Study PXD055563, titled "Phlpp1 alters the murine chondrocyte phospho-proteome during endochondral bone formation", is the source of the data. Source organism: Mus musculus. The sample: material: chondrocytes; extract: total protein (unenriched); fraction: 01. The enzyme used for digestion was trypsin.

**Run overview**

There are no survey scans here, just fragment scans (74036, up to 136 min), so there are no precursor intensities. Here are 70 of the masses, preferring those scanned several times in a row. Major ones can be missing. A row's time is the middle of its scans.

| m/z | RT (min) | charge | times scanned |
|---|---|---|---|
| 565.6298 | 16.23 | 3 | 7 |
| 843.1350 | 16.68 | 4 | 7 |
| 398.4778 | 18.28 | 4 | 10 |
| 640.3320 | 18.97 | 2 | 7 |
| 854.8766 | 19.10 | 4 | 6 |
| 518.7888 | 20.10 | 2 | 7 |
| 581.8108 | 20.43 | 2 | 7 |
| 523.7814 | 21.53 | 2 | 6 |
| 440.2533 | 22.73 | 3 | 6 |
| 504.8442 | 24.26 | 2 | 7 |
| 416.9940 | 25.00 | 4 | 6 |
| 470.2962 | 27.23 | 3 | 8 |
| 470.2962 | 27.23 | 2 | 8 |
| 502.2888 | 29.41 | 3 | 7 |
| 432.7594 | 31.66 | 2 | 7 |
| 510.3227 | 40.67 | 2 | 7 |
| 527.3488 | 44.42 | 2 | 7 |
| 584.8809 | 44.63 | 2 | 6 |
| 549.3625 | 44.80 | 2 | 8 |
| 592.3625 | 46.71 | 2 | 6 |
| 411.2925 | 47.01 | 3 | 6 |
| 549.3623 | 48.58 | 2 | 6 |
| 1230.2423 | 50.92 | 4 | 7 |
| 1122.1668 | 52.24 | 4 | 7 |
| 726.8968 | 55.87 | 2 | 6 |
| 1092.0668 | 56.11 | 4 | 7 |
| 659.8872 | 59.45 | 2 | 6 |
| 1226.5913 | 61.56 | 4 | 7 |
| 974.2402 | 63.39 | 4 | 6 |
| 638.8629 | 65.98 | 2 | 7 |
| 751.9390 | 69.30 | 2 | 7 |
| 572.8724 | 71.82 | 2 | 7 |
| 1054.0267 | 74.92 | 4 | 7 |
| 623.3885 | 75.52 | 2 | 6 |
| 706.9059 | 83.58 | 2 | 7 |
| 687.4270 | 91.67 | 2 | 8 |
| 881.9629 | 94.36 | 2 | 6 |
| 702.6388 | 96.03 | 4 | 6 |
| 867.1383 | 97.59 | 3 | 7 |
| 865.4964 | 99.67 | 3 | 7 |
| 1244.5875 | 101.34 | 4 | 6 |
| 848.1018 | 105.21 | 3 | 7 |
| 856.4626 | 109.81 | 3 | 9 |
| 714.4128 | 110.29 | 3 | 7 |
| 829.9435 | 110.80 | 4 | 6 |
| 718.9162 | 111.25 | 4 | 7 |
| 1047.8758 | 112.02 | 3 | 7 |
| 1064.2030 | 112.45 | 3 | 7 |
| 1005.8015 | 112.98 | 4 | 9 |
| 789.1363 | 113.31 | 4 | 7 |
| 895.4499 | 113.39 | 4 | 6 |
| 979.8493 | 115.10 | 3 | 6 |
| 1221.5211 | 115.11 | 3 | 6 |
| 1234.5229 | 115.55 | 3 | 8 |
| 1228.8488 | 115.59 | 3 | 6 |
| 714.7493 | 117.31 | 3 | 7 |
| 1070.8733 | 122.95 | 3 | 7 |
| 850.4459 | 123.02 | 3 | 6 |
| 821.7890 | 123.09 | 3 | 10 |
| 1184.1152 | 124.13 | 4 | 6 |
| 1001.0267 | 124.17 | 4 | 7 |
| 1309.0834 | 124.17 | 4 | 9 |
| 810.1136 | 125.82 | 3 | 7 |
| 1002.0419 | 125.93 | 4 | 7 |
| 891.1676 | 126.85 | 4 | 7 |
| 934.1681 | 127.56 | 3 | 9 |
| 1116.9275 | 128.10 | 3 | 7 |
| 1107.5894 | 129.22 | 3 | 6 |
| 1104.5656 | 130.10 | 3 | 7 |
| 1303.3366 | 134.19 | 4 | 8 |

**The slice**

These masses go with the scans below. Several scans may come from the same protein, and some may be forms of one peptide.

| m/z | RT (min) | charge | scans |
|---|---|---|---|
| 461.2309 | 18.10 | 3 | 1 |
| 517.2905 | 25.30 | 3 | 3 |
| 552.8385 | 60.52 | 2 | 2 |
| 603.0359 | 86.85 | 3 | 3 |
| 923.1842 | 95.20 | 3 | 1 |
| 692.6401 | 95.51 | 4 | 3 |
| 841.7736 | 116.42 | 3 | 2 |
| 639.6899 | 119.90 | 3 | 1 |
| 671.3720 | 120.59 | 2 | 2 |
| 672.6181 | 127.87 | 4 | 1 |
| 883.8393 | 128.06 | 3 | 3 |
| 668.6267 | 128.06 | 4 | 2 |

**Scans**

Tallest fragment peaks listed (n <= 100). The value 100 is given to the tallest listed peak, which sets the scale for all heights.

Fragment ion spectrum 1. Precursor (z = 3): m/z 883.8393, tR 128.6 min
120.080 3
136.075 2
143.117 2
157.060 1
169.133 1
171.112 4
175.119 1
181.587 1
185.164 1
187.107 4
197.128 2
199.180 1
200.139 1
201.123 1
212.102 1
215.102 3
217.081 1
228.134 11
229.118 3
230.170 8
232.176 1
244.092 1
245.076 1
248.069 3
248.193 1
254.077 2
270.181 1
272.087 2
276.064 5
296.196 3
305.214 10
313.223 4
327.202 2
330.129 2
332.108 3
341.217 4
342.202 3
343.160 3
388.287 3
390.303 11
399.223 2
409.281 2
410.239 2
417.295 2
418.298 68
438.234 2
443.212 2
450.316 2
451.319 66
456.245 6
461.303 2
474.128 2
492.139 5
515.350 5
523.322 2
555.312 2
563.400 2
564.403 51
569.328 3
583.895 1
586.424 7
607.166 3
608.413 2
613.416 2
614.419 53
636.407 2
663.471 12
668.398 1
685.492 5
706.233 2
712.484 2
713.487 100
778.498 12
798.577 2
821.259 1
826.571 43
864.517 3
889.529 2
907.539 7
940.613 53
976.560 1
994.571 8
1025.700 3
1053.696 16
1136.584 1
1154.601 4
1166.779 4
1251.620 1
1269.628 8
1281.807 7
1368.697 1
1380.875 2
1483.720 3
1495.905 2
Peak annotations: internal-IG-CO at 143.117, internal-PV-CO at 169.133, internal-IG at 171.112, internal-DV-CO at 187.107, internal-PV at 197.128, internal-LD-CO at 201.123, internal-DV at 215.102, internal-SE at 217.081, internal-IGG at 228.134, internal-LD at 229.118, internal-ED at 245.076, internal-C[+57.0215]S at 248.069, internal-VIG at 270.181, internal-DC[+57.0215] at 276.064, internal-PVV at 296.196, whole tag at 305.214, internal-VIGG at 327.202, internal-DVD at 330.129, internal-SED at 332.108, internal-IGGL at 341.217, internal-LLD at 342.202, a1 at 390.303, internal-GLLD at 399.223, internal-PVVI at 409.281, b1 at 418.298, internal-LDVD at 443.212, y1 at 451.319, internal-DC[+57.0215]SE at 492.139, b2 at 515.350, internal-PVVIGG at 523.322, y2 at 564.403, a3 at 586.424, b3 at 614.419, y3 at 663.471, a4 at 685.492, b4 at 713.487, y4 at 778.498, a5 at 798.577, b5 at 826.571, y5-H2O at 889.529, y5 at 907.539, b7 at 940.613, y6-H2O at 976.560, y6 at 994.571, a8 at 1025.700, b8 at 1053.696, y7-H2O at 1136.584, y7 at 1154.601, b9 at 1166.779, y8-H2O at 1251.620, y8 at 1269.628, b10 at 1281.807, y9 at 1368.697, b11 at 1380.875, y10 at 1483.720, b12 at 1495.905
Call: [+304.2071]-LPVVIGGLLDVDC[+57.0215]SEDVIK[+304.2071]
Probability: 99%

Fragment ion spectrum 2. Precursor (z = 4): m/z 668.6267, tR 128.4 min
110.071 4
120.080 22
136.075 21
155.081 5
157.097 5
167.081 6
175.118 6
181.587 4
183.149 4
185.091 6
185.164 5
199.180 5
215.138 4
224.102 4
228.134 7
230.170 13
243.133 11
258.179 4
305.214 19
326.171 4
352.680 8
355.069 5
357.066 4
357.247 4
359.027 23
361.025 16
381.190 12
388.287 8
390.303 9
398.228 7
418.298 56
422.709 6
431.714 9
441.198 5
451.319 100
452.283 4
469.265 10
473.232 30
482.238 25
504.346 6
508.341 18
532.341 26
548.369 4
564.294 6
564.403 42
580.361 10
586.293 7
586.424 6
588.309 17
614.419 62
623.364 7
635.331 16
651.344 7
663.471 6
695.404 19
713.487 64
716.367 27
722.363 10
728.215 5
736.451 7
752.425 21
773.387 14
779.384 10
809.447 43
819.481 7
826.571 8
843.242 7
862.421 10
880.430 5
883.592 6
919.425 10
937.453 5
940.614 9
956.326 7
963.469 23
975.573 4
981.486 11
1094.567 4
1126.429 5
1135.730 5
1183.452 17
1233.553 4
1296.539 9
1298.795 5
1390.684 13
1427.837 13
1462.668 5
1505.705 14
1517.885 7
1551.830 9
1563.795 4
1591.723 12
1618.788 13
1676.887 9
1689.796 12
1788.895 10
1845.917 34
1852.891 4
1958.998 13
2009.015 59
Compared with scan 1, this peptide measures about 21.98 Da heavier. Recurring here: that scan's b1, b3, b4, b5, b7, y1, y2 and y3. Shifted by that mass: scan 1's b12 to 1517.885, y10 to 1505.705.
Peak annotations: internal-IGG at 228.134, whole tag at 305.214, a1 at 390.303, b1 at 418.298, y1 at 451.319, y2 at 564.403, a3 at 586.424, b3 at 614.419, y3 at 663.471, b4 at 713.487, b5 at 826.571, b6 at 883.592, b7 at 940.614, y10 at 1505.705, b12 at 1517.885, y11 at 1618.788, y13 at 1788.895, y14 at 1845.917, y15 at 1958.998, b16 at 2009.015
Call: [+304.2071]-LPVVIGGLLDVDC[+57.0215]SEDVIK[+304.2071] plus a sodium ion in place of a proton (+21.982 Da), site not determined
Probability: 90%

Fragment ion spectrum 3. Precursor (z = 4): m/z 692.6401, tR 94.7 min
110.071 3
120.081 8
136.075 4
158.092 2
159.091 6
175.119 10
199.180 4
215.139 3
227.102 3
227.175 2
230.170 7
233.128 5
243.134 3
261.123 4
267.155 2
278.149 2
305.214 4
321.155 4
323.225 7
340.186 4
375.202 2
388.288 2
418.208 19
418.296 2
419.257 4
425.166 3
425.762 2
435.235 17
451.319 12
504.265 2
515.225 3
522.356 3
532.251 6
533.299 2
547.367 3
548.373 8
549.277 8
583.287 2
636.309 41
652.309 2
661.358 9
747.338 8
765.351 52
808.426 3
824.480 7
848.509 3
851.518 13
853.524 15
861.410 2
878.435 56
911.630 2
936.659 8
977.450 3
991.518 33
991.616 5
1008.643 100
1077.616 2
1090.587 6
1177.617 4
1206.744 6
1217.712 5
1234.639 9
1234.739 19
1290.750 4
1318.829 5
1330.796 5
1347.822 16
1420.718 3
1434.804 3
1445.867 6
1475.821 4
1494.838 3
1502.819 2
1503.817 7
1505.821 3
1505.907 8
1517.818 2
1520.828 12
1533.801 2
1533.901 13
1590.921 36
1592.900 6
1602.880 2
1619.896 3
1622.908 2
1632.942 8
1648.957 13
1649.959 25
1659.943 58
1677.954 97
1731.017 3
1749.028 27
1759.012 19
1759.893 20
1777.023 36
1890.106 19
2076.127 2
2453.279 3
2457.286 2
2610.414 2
Peak annotations: immonium Y at 136.075, y1-NH3 at 158.092, immonium W at 159.091, y1 at 175.119, internal-LL-CO at 199.180, internal-EL-CO at 215.139, internal-PE at 227.102, internal-LL at 227.175, internal-PY-CO at 233.128, internal-EL at 243.134, internal-PY at 261.123, whole tag at 305.214, y2-NH3 at 321.155, internal-PEL at 340.186, y3-NH3 at 418.208, y3 at 435.235, y4-NH3 at 532.251, y4 at 549.277, internal-PELWG at 583.287, y5 at 636.309, y6-H2O at 747.338, y6 at 765.351, y7-NH3 at 861.410, y7 at 878.435, y8 at 991.518, b3-NH3 at 991.616, b3 at 1008.643, y9 at 1090.587, y10 at 1177.617, a5 at 1206.744, b5-NH3 at 1217.712, y11 at 1234.639, b5 at 1234.739, b6-NH3 at 1330.796, b6 at 1347.822, y12 at 1420.718, a7 at 1505.907, y13 at 1533.801, b7 at 1533.901, b8 at 1590.921, a9 at 1649.959, b9-H2O at 1659.943, b9 at 1677.954, a10 at 1749.028, b10-H2O at 1759.012, y15 at 1759.893, b10 at 1777.023, b11 at 1890.106
Call: [+304.2071]-RK[+304.2071]DPELWGSVLLESNPYR
Probability: 99%

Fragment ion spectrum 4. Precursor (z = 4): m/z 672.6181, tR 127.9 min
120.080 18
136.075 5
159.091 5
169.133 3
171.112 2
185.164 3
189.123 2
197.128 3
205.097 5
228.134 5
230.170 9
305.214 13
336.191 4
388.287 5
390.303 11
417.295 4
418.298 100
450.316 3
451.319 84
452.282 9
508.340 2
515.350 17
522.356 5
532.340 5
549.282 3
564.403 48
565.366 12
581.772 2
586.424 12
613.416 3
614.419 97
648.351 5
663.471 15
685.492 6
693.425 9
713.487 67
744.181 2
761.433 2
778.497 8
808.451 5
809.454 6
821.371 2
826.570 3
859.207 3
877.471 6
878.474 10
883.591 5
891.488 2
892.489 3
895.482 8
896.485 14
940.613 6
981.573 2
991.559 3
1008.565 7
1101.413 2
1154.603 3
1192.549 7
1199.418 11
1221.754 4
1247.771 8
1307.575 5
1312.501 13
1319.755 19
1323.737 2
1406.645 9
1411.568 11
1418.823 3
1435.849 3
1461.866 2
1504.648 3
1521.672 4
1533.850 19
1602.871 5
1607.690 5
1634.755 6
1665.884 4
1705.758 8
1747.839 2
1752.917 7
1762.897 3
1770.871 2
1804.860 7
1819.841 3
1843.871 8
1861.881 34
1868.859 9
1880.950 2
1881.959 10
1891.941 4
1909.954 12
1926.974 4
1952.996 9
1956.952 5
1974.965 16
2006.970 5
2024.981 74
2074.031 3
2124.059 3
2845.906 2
Against scan 1, the neutral mass is about 37.95 Da heavier. The peaks in common include that scan's b4, b5, b7, y1, y2, y3, y4 and y7. Moved by the same mass: that scan's b10 to 1319.755, b11 to 1418.823, b12 to 1533.850, y10 to 1521.672.
Peak annotations: internal-PV-CO at 169.133, internal-IG at 171.112, internal-PV at 197.128, internal-IGG at 228.134, whole tag at 305.214, a1 at 390.303, b1 at 418.298, y1 at 451.319, b2 at 515.350, y2 at 564.403, a3 at 586.424, b3 at 614.419, y3 at 663.471, a4 at 685.492, b4 at 713.487, y4 at 778.497, b5 at 826.570, b6 at 883.591, prec³⁺ at 896.485, b7 at 940.613, y7 at 1154.603, b10 at 1319.755, b11 at 1418.823, y10-NH3 at 1504.648, y10 at 1521.672, b12 at 1533.850, y11 at 1634.755, y12 at 1747.839, b14-H2O at 1762.897, y13 at 1804.860, y14-H2O at 1843.871, y14 at 1861.881, a15 at 1881.959, b15-H2O at 1891.941, b15 at 1909.954, y15-H2O at 1956.952, y15 at 1974.965, b16-H2O at 2006.970, b16 at 2024.981, y16 at 2074.031, b17 at 2124.059
Call: [+304.2071]-LPVVIGGLLDVDC[+57.0215]SEDVIK[+304.2071] and a calcium ion in place of two protons (+37.947 Da), position not fixed by the fragments
Probability: 90%

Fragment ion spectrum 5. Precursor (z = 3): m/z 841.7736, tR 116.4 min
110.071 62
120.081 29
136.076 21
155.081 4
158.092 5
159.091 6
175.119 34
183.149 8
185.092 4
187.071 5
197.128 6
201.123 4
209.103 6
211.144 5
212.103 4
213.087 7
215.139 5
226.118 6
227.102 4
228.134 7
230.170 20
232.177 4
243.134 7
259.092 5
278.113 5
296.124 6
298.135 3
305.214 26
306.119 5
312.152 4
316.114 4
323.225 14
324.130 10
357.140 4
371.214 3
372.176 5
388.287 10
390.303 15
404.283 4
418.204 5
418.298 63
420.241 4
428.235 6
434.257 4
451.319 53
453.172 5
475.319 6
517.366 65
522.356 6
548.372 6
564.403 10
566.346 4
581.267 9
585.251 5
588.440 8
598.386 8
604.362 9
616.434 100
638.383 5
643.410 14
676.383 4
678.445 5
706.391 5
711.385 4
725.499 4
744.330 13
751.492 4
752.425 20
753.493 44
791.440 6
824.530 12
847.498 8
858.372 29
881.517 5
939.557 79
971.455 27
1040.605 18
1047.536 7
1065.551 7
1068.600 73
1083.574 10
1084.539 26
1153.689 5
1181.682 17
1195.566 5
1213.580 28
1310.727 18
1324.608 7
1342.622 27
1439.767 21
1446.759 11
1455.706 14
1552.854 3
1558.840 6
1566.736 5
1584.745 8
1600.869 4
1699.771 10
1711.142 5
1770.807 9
Peak annotations: immonium H at 110.071, immonium Y at 136.076, y1-NH3 at 158.092, y1 at 175.119, internal-AD at 187.071, internal-HA at 209.103, internal-EL-CO at 215.139, internal-IN at 228.134, internal-EL at 243.134, internal-EE at 259.092, internal-NY at 278.113, whole tag at 305.214, internal-ADE at 316.114, internal-HAD at 324.130, internal-ELE at 372.176, a1 at 390.303, y3 at 418.204, b1 at 418.298, internal-HADE at 453.172, b2 at 517.366, y4 at 581.267, a3 at 588.440, b3 at 616.434, b10-H2O²⁺ at 711.385, a4 at 725.499, y5 at 744.330, b4 at 753.493, b5 at 824.530, y6 at 858.372, b6 at 939.557, y7 at 971.455, a7 at 1040.605, b7 at 1068.600, y8 at 1084.539, a8 at 1153.689, b8 at 1181.682, y9-H2O at 1195.566, y9 at 1213.580, b9 at 1310.727, y10-H2O at 1324.608, y10 at 1342.622, b10 at 1439.767, y11 at 1455.706, b11 at 1552.854, y12-H2O at 1566.736, y12 at 1584.745, y13 at 1699.771, y14 at 1770.807
Call: [+304.2071]-IVVHADELEELINYYQDR
Probability: 99%

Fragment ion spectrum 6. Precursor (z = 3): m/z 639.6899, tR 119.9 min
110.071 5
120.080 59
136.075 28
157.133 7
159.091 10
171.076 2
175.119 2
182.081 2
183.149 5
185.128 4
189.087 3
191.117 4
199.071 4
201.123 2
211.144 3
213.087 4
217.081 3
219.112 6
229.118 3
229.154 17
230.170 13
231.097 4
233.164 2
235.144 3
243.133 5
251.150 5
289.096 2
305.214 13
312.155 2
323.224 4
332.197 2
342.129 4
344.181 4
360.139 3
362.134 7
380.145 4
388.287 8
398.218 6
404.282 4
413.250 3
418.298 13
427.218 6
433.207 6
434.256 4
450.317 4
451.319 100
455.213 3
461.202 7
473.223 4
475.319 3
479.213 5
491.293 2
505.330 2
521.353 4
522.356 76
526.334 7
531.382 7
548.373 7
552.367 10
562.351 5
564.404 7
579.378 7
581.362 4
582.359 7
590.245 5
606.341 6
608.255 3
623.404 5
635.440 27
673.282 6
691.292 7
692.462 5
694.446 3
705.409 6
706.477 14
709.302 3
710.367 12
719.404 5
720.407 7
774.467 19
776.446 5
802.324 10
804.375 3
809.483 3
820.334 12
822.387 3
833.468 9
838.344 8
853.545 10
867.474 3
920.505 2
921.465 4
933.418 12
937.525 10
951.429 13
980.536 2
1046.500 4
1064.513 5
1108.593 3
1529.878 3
Peak annotations: immonium F at 120.080, immonium Y at 136.075, internal-AL-CO at 157.133, internal-AL at 185.128, a2 at 189.087, internal-FA-CO at 191.117, b2-H2O at 199.071, internal-VE-CO at 201.123, internal-ET-H2O at 213.087, b2 at 217.081, internal-FA at 219.112, internal-VE at 229.118, internal-ET at 231.097, internal-EL at 243.133, whole tag at 305.214, internal-IFA at 332.197, internal-ETE-H2O at 342.129, internal-TEL at 344.181, internal-ETE at 360.139, b3-H2O at 362.134, b3 at 380.145, y1 at 451.319, b4-H2O at 461.202, internal-ETEL at 473.223, b4 at 479.213, y2-NH3 at 505.330, y2 at 522.356, b5-H2O at 590.245, b5 at 608.255, y3 at 635.440, b6-H2O at 691.292, y4 at 706.477, b6 at 709.302, b7-H2O at 820.334, b7 at 838.344, y5 at 853.545, b8-H2O at 933.418, b8 at 951.429, b9-H2O at 1046.500, b9 at 1064.513
Call: ESYVETELIFALAK[+304.2071]
Probability: 99%

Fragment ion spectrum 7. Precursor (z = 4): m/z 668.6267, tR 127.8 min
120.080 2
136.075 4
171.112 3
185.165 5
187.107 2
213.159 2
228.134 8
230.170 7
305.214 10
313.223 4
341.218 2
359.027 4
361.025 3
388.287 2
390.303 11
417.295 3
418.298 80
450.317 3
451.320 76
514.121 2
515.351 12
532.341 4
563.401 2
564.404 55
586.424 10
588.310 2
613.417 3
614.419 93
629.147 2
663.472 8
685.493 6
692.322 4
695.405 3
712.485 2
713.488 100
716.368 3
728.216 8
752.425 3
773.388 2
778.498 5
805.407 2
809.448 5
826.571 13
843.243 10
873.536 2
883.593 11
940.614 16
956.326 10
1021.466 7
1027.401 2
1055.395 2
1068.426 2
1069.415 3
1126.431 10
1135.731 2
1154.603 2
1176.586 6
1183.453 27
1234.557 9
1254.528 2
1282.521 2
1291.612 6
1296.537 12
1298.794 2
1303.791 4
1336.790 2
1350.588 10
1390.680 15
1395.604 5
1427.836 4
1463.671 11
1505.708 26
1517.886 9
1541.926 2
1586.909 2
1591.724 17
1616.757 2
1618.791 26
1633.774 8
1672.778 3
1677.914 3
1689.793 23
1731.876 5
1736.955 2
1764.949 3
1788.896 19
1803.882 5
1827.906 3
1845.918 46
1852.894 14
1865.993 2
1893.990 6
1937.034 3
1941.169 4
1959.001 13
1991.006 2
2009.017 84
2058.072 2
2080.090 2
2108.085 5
The same precursor as scan 2. A modification may sit on another residue here, which would move the fragments between the two sites. Recurring here: scan 2's y1, y2, y3, y10, y11, y13, y14 and y15.
Peak annotations: internal-IG at 171.112, internal-VI-CO at 185.165, internal-VI at 213.159, internal-IGG at 228.134, whole tag at 305.214, internal-IGGL at 341.218, a1 at 390.303, b1 at 418.298, y1 at 451.320, internal-D[+21.9819]C[+57.0215]SE at 514.121, b2 at 515.351, y2 at 564.404, a3 at 586.424, b3 at 614.419, y3 at 663.472, a4 at 685.493, b4 at 713.488, y4 at 778.498, b5 at 826.571, b6 at 883.593, b7 at 940.614, y7 at 1154.603, y8 at 1291.612, y9 at 1390.680, y10 at 1505.708, b12 at 1517.886, y11 at 1618.791, b13 at 1677.914, y12 at 1731.876, a14 at 1736.955, b14 at 1764.949, y13 at 1788.896, y14-H2O at 1827.906, y14 at 1845.918, a15 at 1865.993, b15 at 1893.990, y15 at 1959.001, b16-H2O at 1991.006, b16 at 2009.017, y16 at 2058.072, a17 at 2080.090, b17 at 2108.085
Call: [+304.2071]-LPVVIGGLLDVDC[+57.0215]SEDVIK[+304.2071] and a sodium ion in place of a proton (+21.982 Da), position not fixed by the fragments
Probability: 90%

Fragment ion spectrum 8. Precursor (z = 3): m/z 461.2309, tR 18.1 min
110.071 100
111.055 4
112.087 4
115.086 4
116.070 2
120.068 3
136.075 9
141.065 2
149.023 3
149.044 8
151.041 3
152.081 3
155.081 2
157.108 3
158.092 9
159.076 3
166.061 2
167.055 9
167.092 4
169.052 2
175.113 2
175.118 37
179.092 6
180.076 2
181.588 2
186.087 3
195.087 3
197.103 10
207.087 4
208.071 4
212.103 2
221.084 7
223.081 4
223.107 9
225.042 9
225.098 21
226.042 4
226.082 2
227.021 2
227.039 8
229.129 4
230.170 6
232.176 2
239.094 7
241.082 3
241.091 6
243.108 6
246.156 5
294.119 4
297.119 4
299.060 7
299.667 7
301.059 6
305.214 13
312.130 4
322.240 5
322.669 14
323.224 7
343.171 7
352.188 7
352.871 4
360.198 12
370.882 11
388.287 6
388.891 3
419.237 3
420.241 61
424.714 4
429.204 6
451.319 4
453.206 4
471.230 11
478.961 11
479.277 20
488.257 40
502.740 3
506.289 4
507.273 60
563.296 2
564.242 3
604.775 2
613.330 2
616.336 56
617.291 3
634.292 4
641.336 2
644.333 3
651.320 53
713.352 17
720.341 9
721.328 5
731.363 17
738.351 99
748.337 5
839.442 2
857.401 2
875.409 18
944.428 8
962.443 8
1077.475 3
Peak annotations: immonium H at 110.071, immonium R-NH3 at 112.087, immonium Y at 136.075, y1-H2O at 157.108, y1-NH3 at 158.092, y1 at 175.118, internal-NA at 186.087, internal-SH-CO at 197.103, internal-SH-H2O at 207.087, internal-SH at 225.098, y2-NH3 at 229.129, internal-QN at 243.108, y2 at 246.156, internal-SHS-H2O at 294.119, whole tag at 305.214, internal-SHS at 312.130, b3²⁺ at 322.669, y3-NH3 at 343.171, y3 at 360.198, b1 at 420.241, y7-H2O²⁺ at 429.204, y4-NH3 at 471.230, a2 at 479.277, y4 at 488.257, b6-H2O²⁺ at 502.740, b2 at 507.273, a3 at 616.336, y5-NH3 at 634.292, b3 at 644.333, y5 at 651.320, b4-H2O at 713.352, y6-H2O at 720.341, y6-NH3 at 721.328, b4 at 731.363, y6 at 738.351, y7-H2O at 857.401, y7 at 875.409, y8-H2O at 944.428, y8 at 962.443
Call: [+304.2071]-DSHSYQNAR
Probability: 99%

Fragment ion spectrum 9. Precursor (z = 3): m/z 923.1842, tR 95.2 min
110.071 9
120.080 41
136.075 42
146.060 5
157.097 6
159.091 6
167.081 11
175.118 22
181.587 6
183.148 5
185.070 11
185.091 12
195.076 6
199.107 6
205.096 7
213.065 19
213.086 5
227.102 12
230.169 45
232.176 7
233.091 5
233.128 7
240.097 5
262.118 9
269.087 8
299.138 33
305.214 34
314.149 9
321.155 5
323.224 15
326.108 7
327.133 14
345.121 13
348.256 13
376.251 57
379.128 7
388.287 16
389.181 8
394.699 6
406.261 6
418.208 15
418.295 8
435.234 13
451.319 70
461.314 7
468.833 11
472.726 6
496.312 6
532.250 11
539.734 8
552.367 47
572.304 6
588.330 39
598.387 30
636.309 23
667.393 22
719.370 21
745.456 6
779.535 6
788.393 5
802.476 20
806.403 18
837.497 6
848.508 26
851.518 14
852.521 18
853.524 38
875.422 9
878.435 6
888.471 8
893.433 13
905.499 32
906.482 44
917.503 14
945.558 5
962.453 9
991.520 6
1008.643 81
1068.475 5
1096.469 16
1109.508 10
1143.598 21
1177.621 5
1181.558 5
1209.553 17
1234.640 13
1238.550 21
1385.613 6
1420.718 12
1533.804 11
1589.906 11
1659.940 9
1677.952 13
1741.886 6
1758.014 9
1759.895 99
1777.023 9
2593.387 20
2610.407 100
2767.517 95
The same neutral mass as scan 3, in a different charge state. The peaks in common include that scan's y5, y7, y8, y10, y11, y12, y13 and y15.
Peak annotations: immonium Y at 136.075, immonium W at 159.091, y1 at 175.118, whole tag at 305.214, y2-NH3 at 321.155, y3-NH3 at 418.208, y3 at 435.234, b1 at 461.314, b3-NH3²⁺ at 496.312, y4-NH3 at 532.250, y5 at 636.309, y7 at 878.435, prec-NH3³⁺ at 917.503, b11²⁺ at 945.558, y8 at 991.520, b3 at 1008.643, y10 at 1177.621, y11 at 1234.640, y12 at 1420.718, y13 at 1533.804, b9-H2O at 1659.940, b9 at 1677.952, y15-H2O at 1741.886, y15 at 1759.895, b10 at 1777.023, prec at 2767.517
Call: [+304.2071]-RK[+304.2071]DPELWGSVLLESNPYR
Probability: 99%

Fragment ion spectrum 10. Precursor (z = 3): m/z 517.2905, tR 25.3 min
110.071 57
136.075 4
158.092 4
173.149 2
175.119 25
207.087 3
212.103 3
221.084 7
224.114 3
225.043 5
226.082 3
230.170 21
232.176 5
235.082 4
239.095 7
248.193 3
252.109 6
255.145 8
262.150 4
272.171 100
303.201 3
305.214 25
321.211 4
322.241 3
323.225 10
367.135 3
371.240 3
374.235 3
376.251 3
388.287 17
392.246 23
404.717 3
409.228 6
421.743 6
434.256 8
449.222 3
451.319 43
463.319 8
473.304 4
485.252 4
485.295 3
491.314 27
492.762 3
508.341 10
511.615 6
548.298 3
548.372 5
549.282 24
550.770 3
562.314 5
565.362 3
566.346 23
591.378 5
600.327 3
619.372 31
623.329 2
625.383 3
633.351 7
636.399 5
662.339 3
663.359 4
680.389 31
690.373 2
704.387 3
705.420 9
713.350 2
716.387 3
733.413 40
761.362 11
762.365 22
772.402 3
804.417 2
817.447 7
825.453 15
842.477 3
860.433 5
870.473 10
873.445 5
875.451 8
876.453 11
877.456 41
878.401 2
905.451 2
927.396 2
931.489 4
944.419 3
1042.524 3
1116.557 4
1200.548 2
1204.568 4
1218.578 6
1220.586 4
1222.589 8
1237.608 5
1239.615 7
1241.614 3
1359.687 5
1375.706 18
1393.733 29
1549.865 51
Peak annotations: immonium H at 110.071, whole tag at 305.214, internal-HNN[+0.9840] at 367.135, b1 at 392.246, y4²⁺ at 409.228, y1 at 451.319, a2 at 463.319, b2-H2O at 473.304, b2 at 491.314, b6²⁺ at 492.762, prec-NH3³⁺ at 511.615, y2 at 566.346, a3 at 591.378, b3 at 619.372, y3-NH3 at 663.359, y3 at 680.389, a4 at 705.420, b4-NH3 at 716.387, b4 at 733.413, y4 at 817.447, a5 at 842.477, b5 at 870.473, y5 at 931.489, y6-NH3 at 1042.524, prec at 1549.865
Call: [+304.2071]-SVQNHNN[+0.9840]K[+304.2071]
Probability: 99%

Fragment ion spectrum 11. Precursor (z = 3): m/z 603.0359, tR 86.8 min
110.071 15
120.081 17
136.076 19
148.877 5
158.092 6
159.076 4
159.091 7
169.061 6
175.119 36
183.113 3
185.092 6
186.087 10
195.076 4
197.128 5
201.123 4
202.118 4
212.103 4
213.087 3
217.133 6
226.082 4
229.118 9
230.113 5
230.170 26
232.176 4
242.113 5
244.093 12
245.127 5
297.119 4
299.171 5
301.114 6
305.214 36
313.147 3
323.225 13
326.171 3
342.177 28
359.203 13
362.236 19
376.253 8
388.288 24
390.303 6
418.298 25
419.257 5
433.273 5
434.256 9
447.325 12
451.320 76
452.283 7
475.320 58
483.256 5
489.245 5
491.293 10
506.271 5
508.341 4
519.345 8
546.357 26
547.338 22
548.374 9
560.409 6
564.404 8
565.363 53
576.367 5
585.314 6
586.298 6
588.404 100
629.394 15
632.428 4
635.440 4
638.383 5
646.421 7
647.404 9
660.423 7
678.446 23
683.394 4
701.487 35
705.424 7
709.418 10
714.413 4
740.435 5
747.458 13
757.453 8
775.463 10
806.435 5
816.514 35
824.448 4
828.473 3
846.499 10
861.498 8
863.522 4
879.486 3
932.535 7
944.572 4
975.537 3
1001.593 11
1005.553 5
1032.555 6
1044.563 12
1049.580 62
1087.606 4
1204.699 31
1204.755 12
Peak annotations: internal-GQL at 299.171, internal-DQG at 301.114, whole tag at 305.214, b1 at 362.236, a2 at 447.325, y1 at 451.320, b2 at 475.320, a3 at 560.409, y2 at 565.363, b3 at 588.404, y3 at 678.446, b4 at 701.487, b5 at 816.514, y5-NH3 at 846.499, y5 at 863.522, b6 at 944.572, b7 at 1001.593
Call: [+304.2071]-GILLDQGQLNK[+304.2071]
Probability: 99%

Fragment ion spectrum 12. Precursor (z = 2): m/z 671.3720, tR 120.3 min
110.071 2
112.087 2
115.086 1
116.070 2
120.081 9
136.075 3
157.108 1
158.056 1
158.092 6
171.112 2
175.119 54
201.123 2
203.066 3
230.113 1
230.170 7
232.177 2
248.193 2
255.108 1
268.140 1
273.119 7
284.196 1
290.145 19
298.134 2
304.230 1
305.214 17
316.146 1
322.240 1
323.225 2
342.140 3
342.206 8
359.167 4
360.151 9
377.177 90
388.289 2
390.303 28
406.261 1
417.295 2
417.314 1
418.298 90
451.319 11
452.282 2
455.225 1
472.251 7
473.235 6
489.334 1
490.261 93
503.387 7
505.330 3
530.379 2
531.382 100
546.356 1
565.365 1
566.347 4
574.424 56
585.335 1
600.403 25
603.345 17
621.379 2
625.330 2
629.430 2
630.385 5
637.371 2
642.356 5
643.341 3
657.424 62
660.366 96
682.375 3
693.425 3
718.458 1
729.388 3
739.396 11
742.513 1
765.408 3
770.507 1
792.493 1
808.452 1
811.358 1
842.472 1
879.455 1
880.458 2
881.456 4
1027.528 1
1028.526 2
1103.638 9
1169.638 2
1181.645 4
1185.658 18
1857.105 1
Peak annotations: immonium R-NH3 at 112.087, y1-H2O at 157.108, y1-NH3 at 158.092, internal-GL at 171.112, y1 at 175.119, internal-LS at 201.123, internal-SD at 203.066, y2-NH3 at 273.119, internal-GLL at 284.196, y2 at 290.145, whole tag at 305.214, y3-H2O at 359.167, y3-NH3 at 360.151, y3 at 377.177, a1 at 390.303, b1 at 418.298, y4-H2O at 472.251, y4-NH3 at 473.235, y4 at 490.261, a2 at 503.387, b2 at 531.382, y5-H2O at 585.335, y5 at 603.345, y6-H2O at 642.356, y6-NH3 at 643.341, y6 at 660.366, b3 at 682.375, b4 at 739.396, y7 at 811.358
Call: [+304.2071]-LLC[+47.9847]GLLSDR
Probability: 90%

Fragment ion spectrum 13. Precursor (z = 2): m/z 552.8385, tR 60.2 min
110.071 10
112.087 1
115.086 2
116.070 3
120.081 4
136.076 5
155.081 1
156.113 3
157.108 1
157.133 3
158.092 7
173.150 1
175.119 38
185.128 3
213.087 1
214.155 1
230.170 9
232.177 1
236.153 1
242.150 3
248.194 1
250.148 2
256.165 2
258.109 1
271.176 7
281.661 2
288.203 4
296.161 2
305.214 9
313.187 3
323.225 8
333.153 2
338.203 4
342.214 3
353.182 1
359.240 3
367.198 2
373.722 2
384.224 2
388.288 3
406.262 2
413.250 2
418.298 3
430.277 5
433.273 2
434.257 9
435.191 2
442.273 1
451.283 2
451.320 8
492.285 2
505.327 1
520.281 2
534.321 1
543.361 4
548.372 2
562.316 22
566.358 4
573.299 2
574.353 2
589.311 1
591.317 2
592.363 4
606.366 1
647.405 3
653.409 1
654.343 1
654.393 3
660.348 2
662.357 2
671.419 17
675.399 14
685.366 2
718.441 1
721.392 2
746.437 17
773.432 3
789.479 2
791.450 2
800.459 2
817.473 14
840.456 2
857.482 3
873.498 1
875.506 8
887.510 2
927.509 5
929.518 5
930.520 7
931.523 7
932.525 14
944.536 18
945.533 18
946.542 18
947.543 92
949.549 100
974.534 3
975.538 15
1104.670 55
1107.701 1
Peak annotations: immonium R-NH3 at 112.087, y1-H2O at 157.108, y1-NH3 at 158.092, y1 at 175.119, internal-LAA at 256.165, y2-NH3 at 271.176, y2 at 288.203, whole tag at 305.214, internal-QLA at 313.187, y3-NH3 at 342.214, y3 at 359.240, internal-QLAA at 384.224, a1 at 406.262, y4-NH3 at 413.250, y4 at 430.277, b1 at 434.257, a2 at 534.321, y5 at 543.361, b2 at 562.316, a3 at 647.405, y6-NH3 at 654.393, y6 at 671.419, b3 at 675.399, a4 at 718.441, b4 at 746.437, a5 at 789.479, b5 at 817.473, prec at 1104.670
Call: [+304.2071]-EQLAALR
Probability: 99%

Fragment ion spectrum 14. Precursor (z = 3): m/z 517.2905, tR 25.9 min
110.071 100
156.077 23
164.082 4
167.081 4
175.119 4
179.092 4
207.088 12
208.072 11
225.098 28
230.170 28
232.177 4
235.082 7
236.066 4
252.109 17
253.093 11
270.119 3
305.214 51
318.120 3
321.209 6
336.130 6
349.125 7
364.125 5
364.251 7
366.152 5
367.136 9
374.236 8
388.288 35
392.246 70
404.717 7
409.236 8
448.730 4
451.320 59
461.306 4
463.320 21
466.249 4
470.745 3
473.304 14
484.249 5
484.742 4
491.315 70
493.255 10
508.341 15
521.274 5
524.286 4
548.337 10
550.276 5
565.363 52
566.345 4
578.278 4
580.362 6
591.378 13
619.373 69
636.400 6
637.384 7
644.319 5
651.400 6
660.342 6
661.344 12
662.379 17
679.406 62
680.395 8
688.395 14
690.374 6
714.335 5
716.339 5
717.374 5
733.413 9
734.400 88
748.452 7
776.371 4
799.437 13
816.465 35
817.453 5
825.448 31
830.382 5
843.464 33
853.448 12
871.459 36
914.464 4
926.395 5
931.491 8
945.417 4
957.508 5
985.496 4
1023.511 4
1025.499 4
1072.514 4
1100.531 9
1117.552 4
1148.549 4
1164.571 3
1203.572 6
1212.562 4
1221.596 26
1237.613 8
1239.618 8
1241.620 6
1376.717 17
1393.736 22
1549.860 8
Same precursor as scan 10. A modification may sit on another residue here, which would move the fragments between the two sites. Shared peaks include that scan's b1, b2, b3, y1 and y5.
Peak annotations: immonium H at 110.071, internal-N[+0.9840]H-CO at 225.098, internal-HN at 252.109, internal-N[+0.9840]H at 253.093, whole tag at 305.214, a1 at 364.251, internal-HNN at 366.152, internal-N[+0.9840]HN at 367.136, b1 at 392.246, y1 at 451.320, a2 at 463.320, y5²⁺ at 466.249, b2-H2O at 473.304, b6-H2O²⁺ at 484.249, b6-NH3²⁺ at 484.742, b2 at 491.315, b6²⁺ at 493.255, y2-NH3 at 548.337, b7²⁺ at 550.276, y2 at 565.363, a3 at 591.378, b3 at 619.373, y3-NH3 at 662.379, y3 at 679.406, b4-NH3 at 717.374, b4 at 734.400, y4-NH3 at 799.437, y4 at 816.465, a5 at 843.464, b5-H2O at 853.448, b5 at 871.459, y5-NH3 at 914.464, y5 at 931.491, a6 at 957.508, b6 at 985.496, prec at 1549.860
Call: [+304.2071]-SVQN[+0.9840]HNNK[+304.2071]
Probability: 99%

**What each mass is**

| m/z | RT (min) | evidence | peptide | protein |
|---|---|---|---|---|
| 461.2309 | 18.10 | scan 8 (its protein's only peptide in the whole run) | [+304.2071]-DSHSYQNAR | Itga11 (rests on one peptide) |
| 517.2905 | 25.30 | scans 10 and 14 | [+304.2071]-SVQN[+0.9840]HNNK[+304.2071] | Cltc |
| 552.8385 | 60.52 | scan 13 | [+304.2071]-EQLAALR | Atp5if1 |
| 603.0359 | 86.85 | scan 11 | [+304.2071]-GILLDQGQLNK[+304.2071] | Cltc |
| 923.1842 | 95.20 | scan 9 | [+304.2071]-RK[+304.2071]DPELWGSVLLESNPYR | Cltc |
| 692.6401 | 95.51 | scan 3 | [+304.2071]-RK[+304.2071]DPELWGSVLLESNPYR | Cltc |
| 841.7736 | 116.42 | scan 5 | [+304.2071]-IVVHADELEELINYYQDR | Cltc |
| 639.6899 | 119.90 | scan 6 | ESYVETELIFALAK[+304.2071] | Cltc |
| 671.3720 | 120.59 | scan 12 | [+304.2071]-LLC[+47.9847]GLLSDR | Mif |
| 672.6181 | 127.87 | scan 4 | [+304.2071]-LPVVIGGLLDVDC[+57.0215]SEDVIK[+304.2071] + a calcium ion in place of two protons (+37.947 Da) (site open) | Cltc |
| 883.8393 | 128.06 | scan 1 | [+304.2071]-LPVVIGGLLDVDC[+57.0215]SEDVIK[+304.2071] | Cltc |
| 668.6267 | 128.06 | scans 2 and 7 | [+304.2071]-LPVVIGGLLDVDC[+57.0215]SEDVIK[+304.2071], carrying a sodium ion in place of a proton (+21.982 Da) at an undetermined site | Cltc |

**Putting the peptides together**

- Scans 1, 2, 3, 4, 5, 6, 7, 9, 10, 11 and 14: 6 peptides of Clathrin heavy chain 1 (Cltc, Q68FD5). These scans cover residues 419-429, 812-830, 950-967, 1166-1179, 1276-1293 and 1454-1461 of its 1675 residues.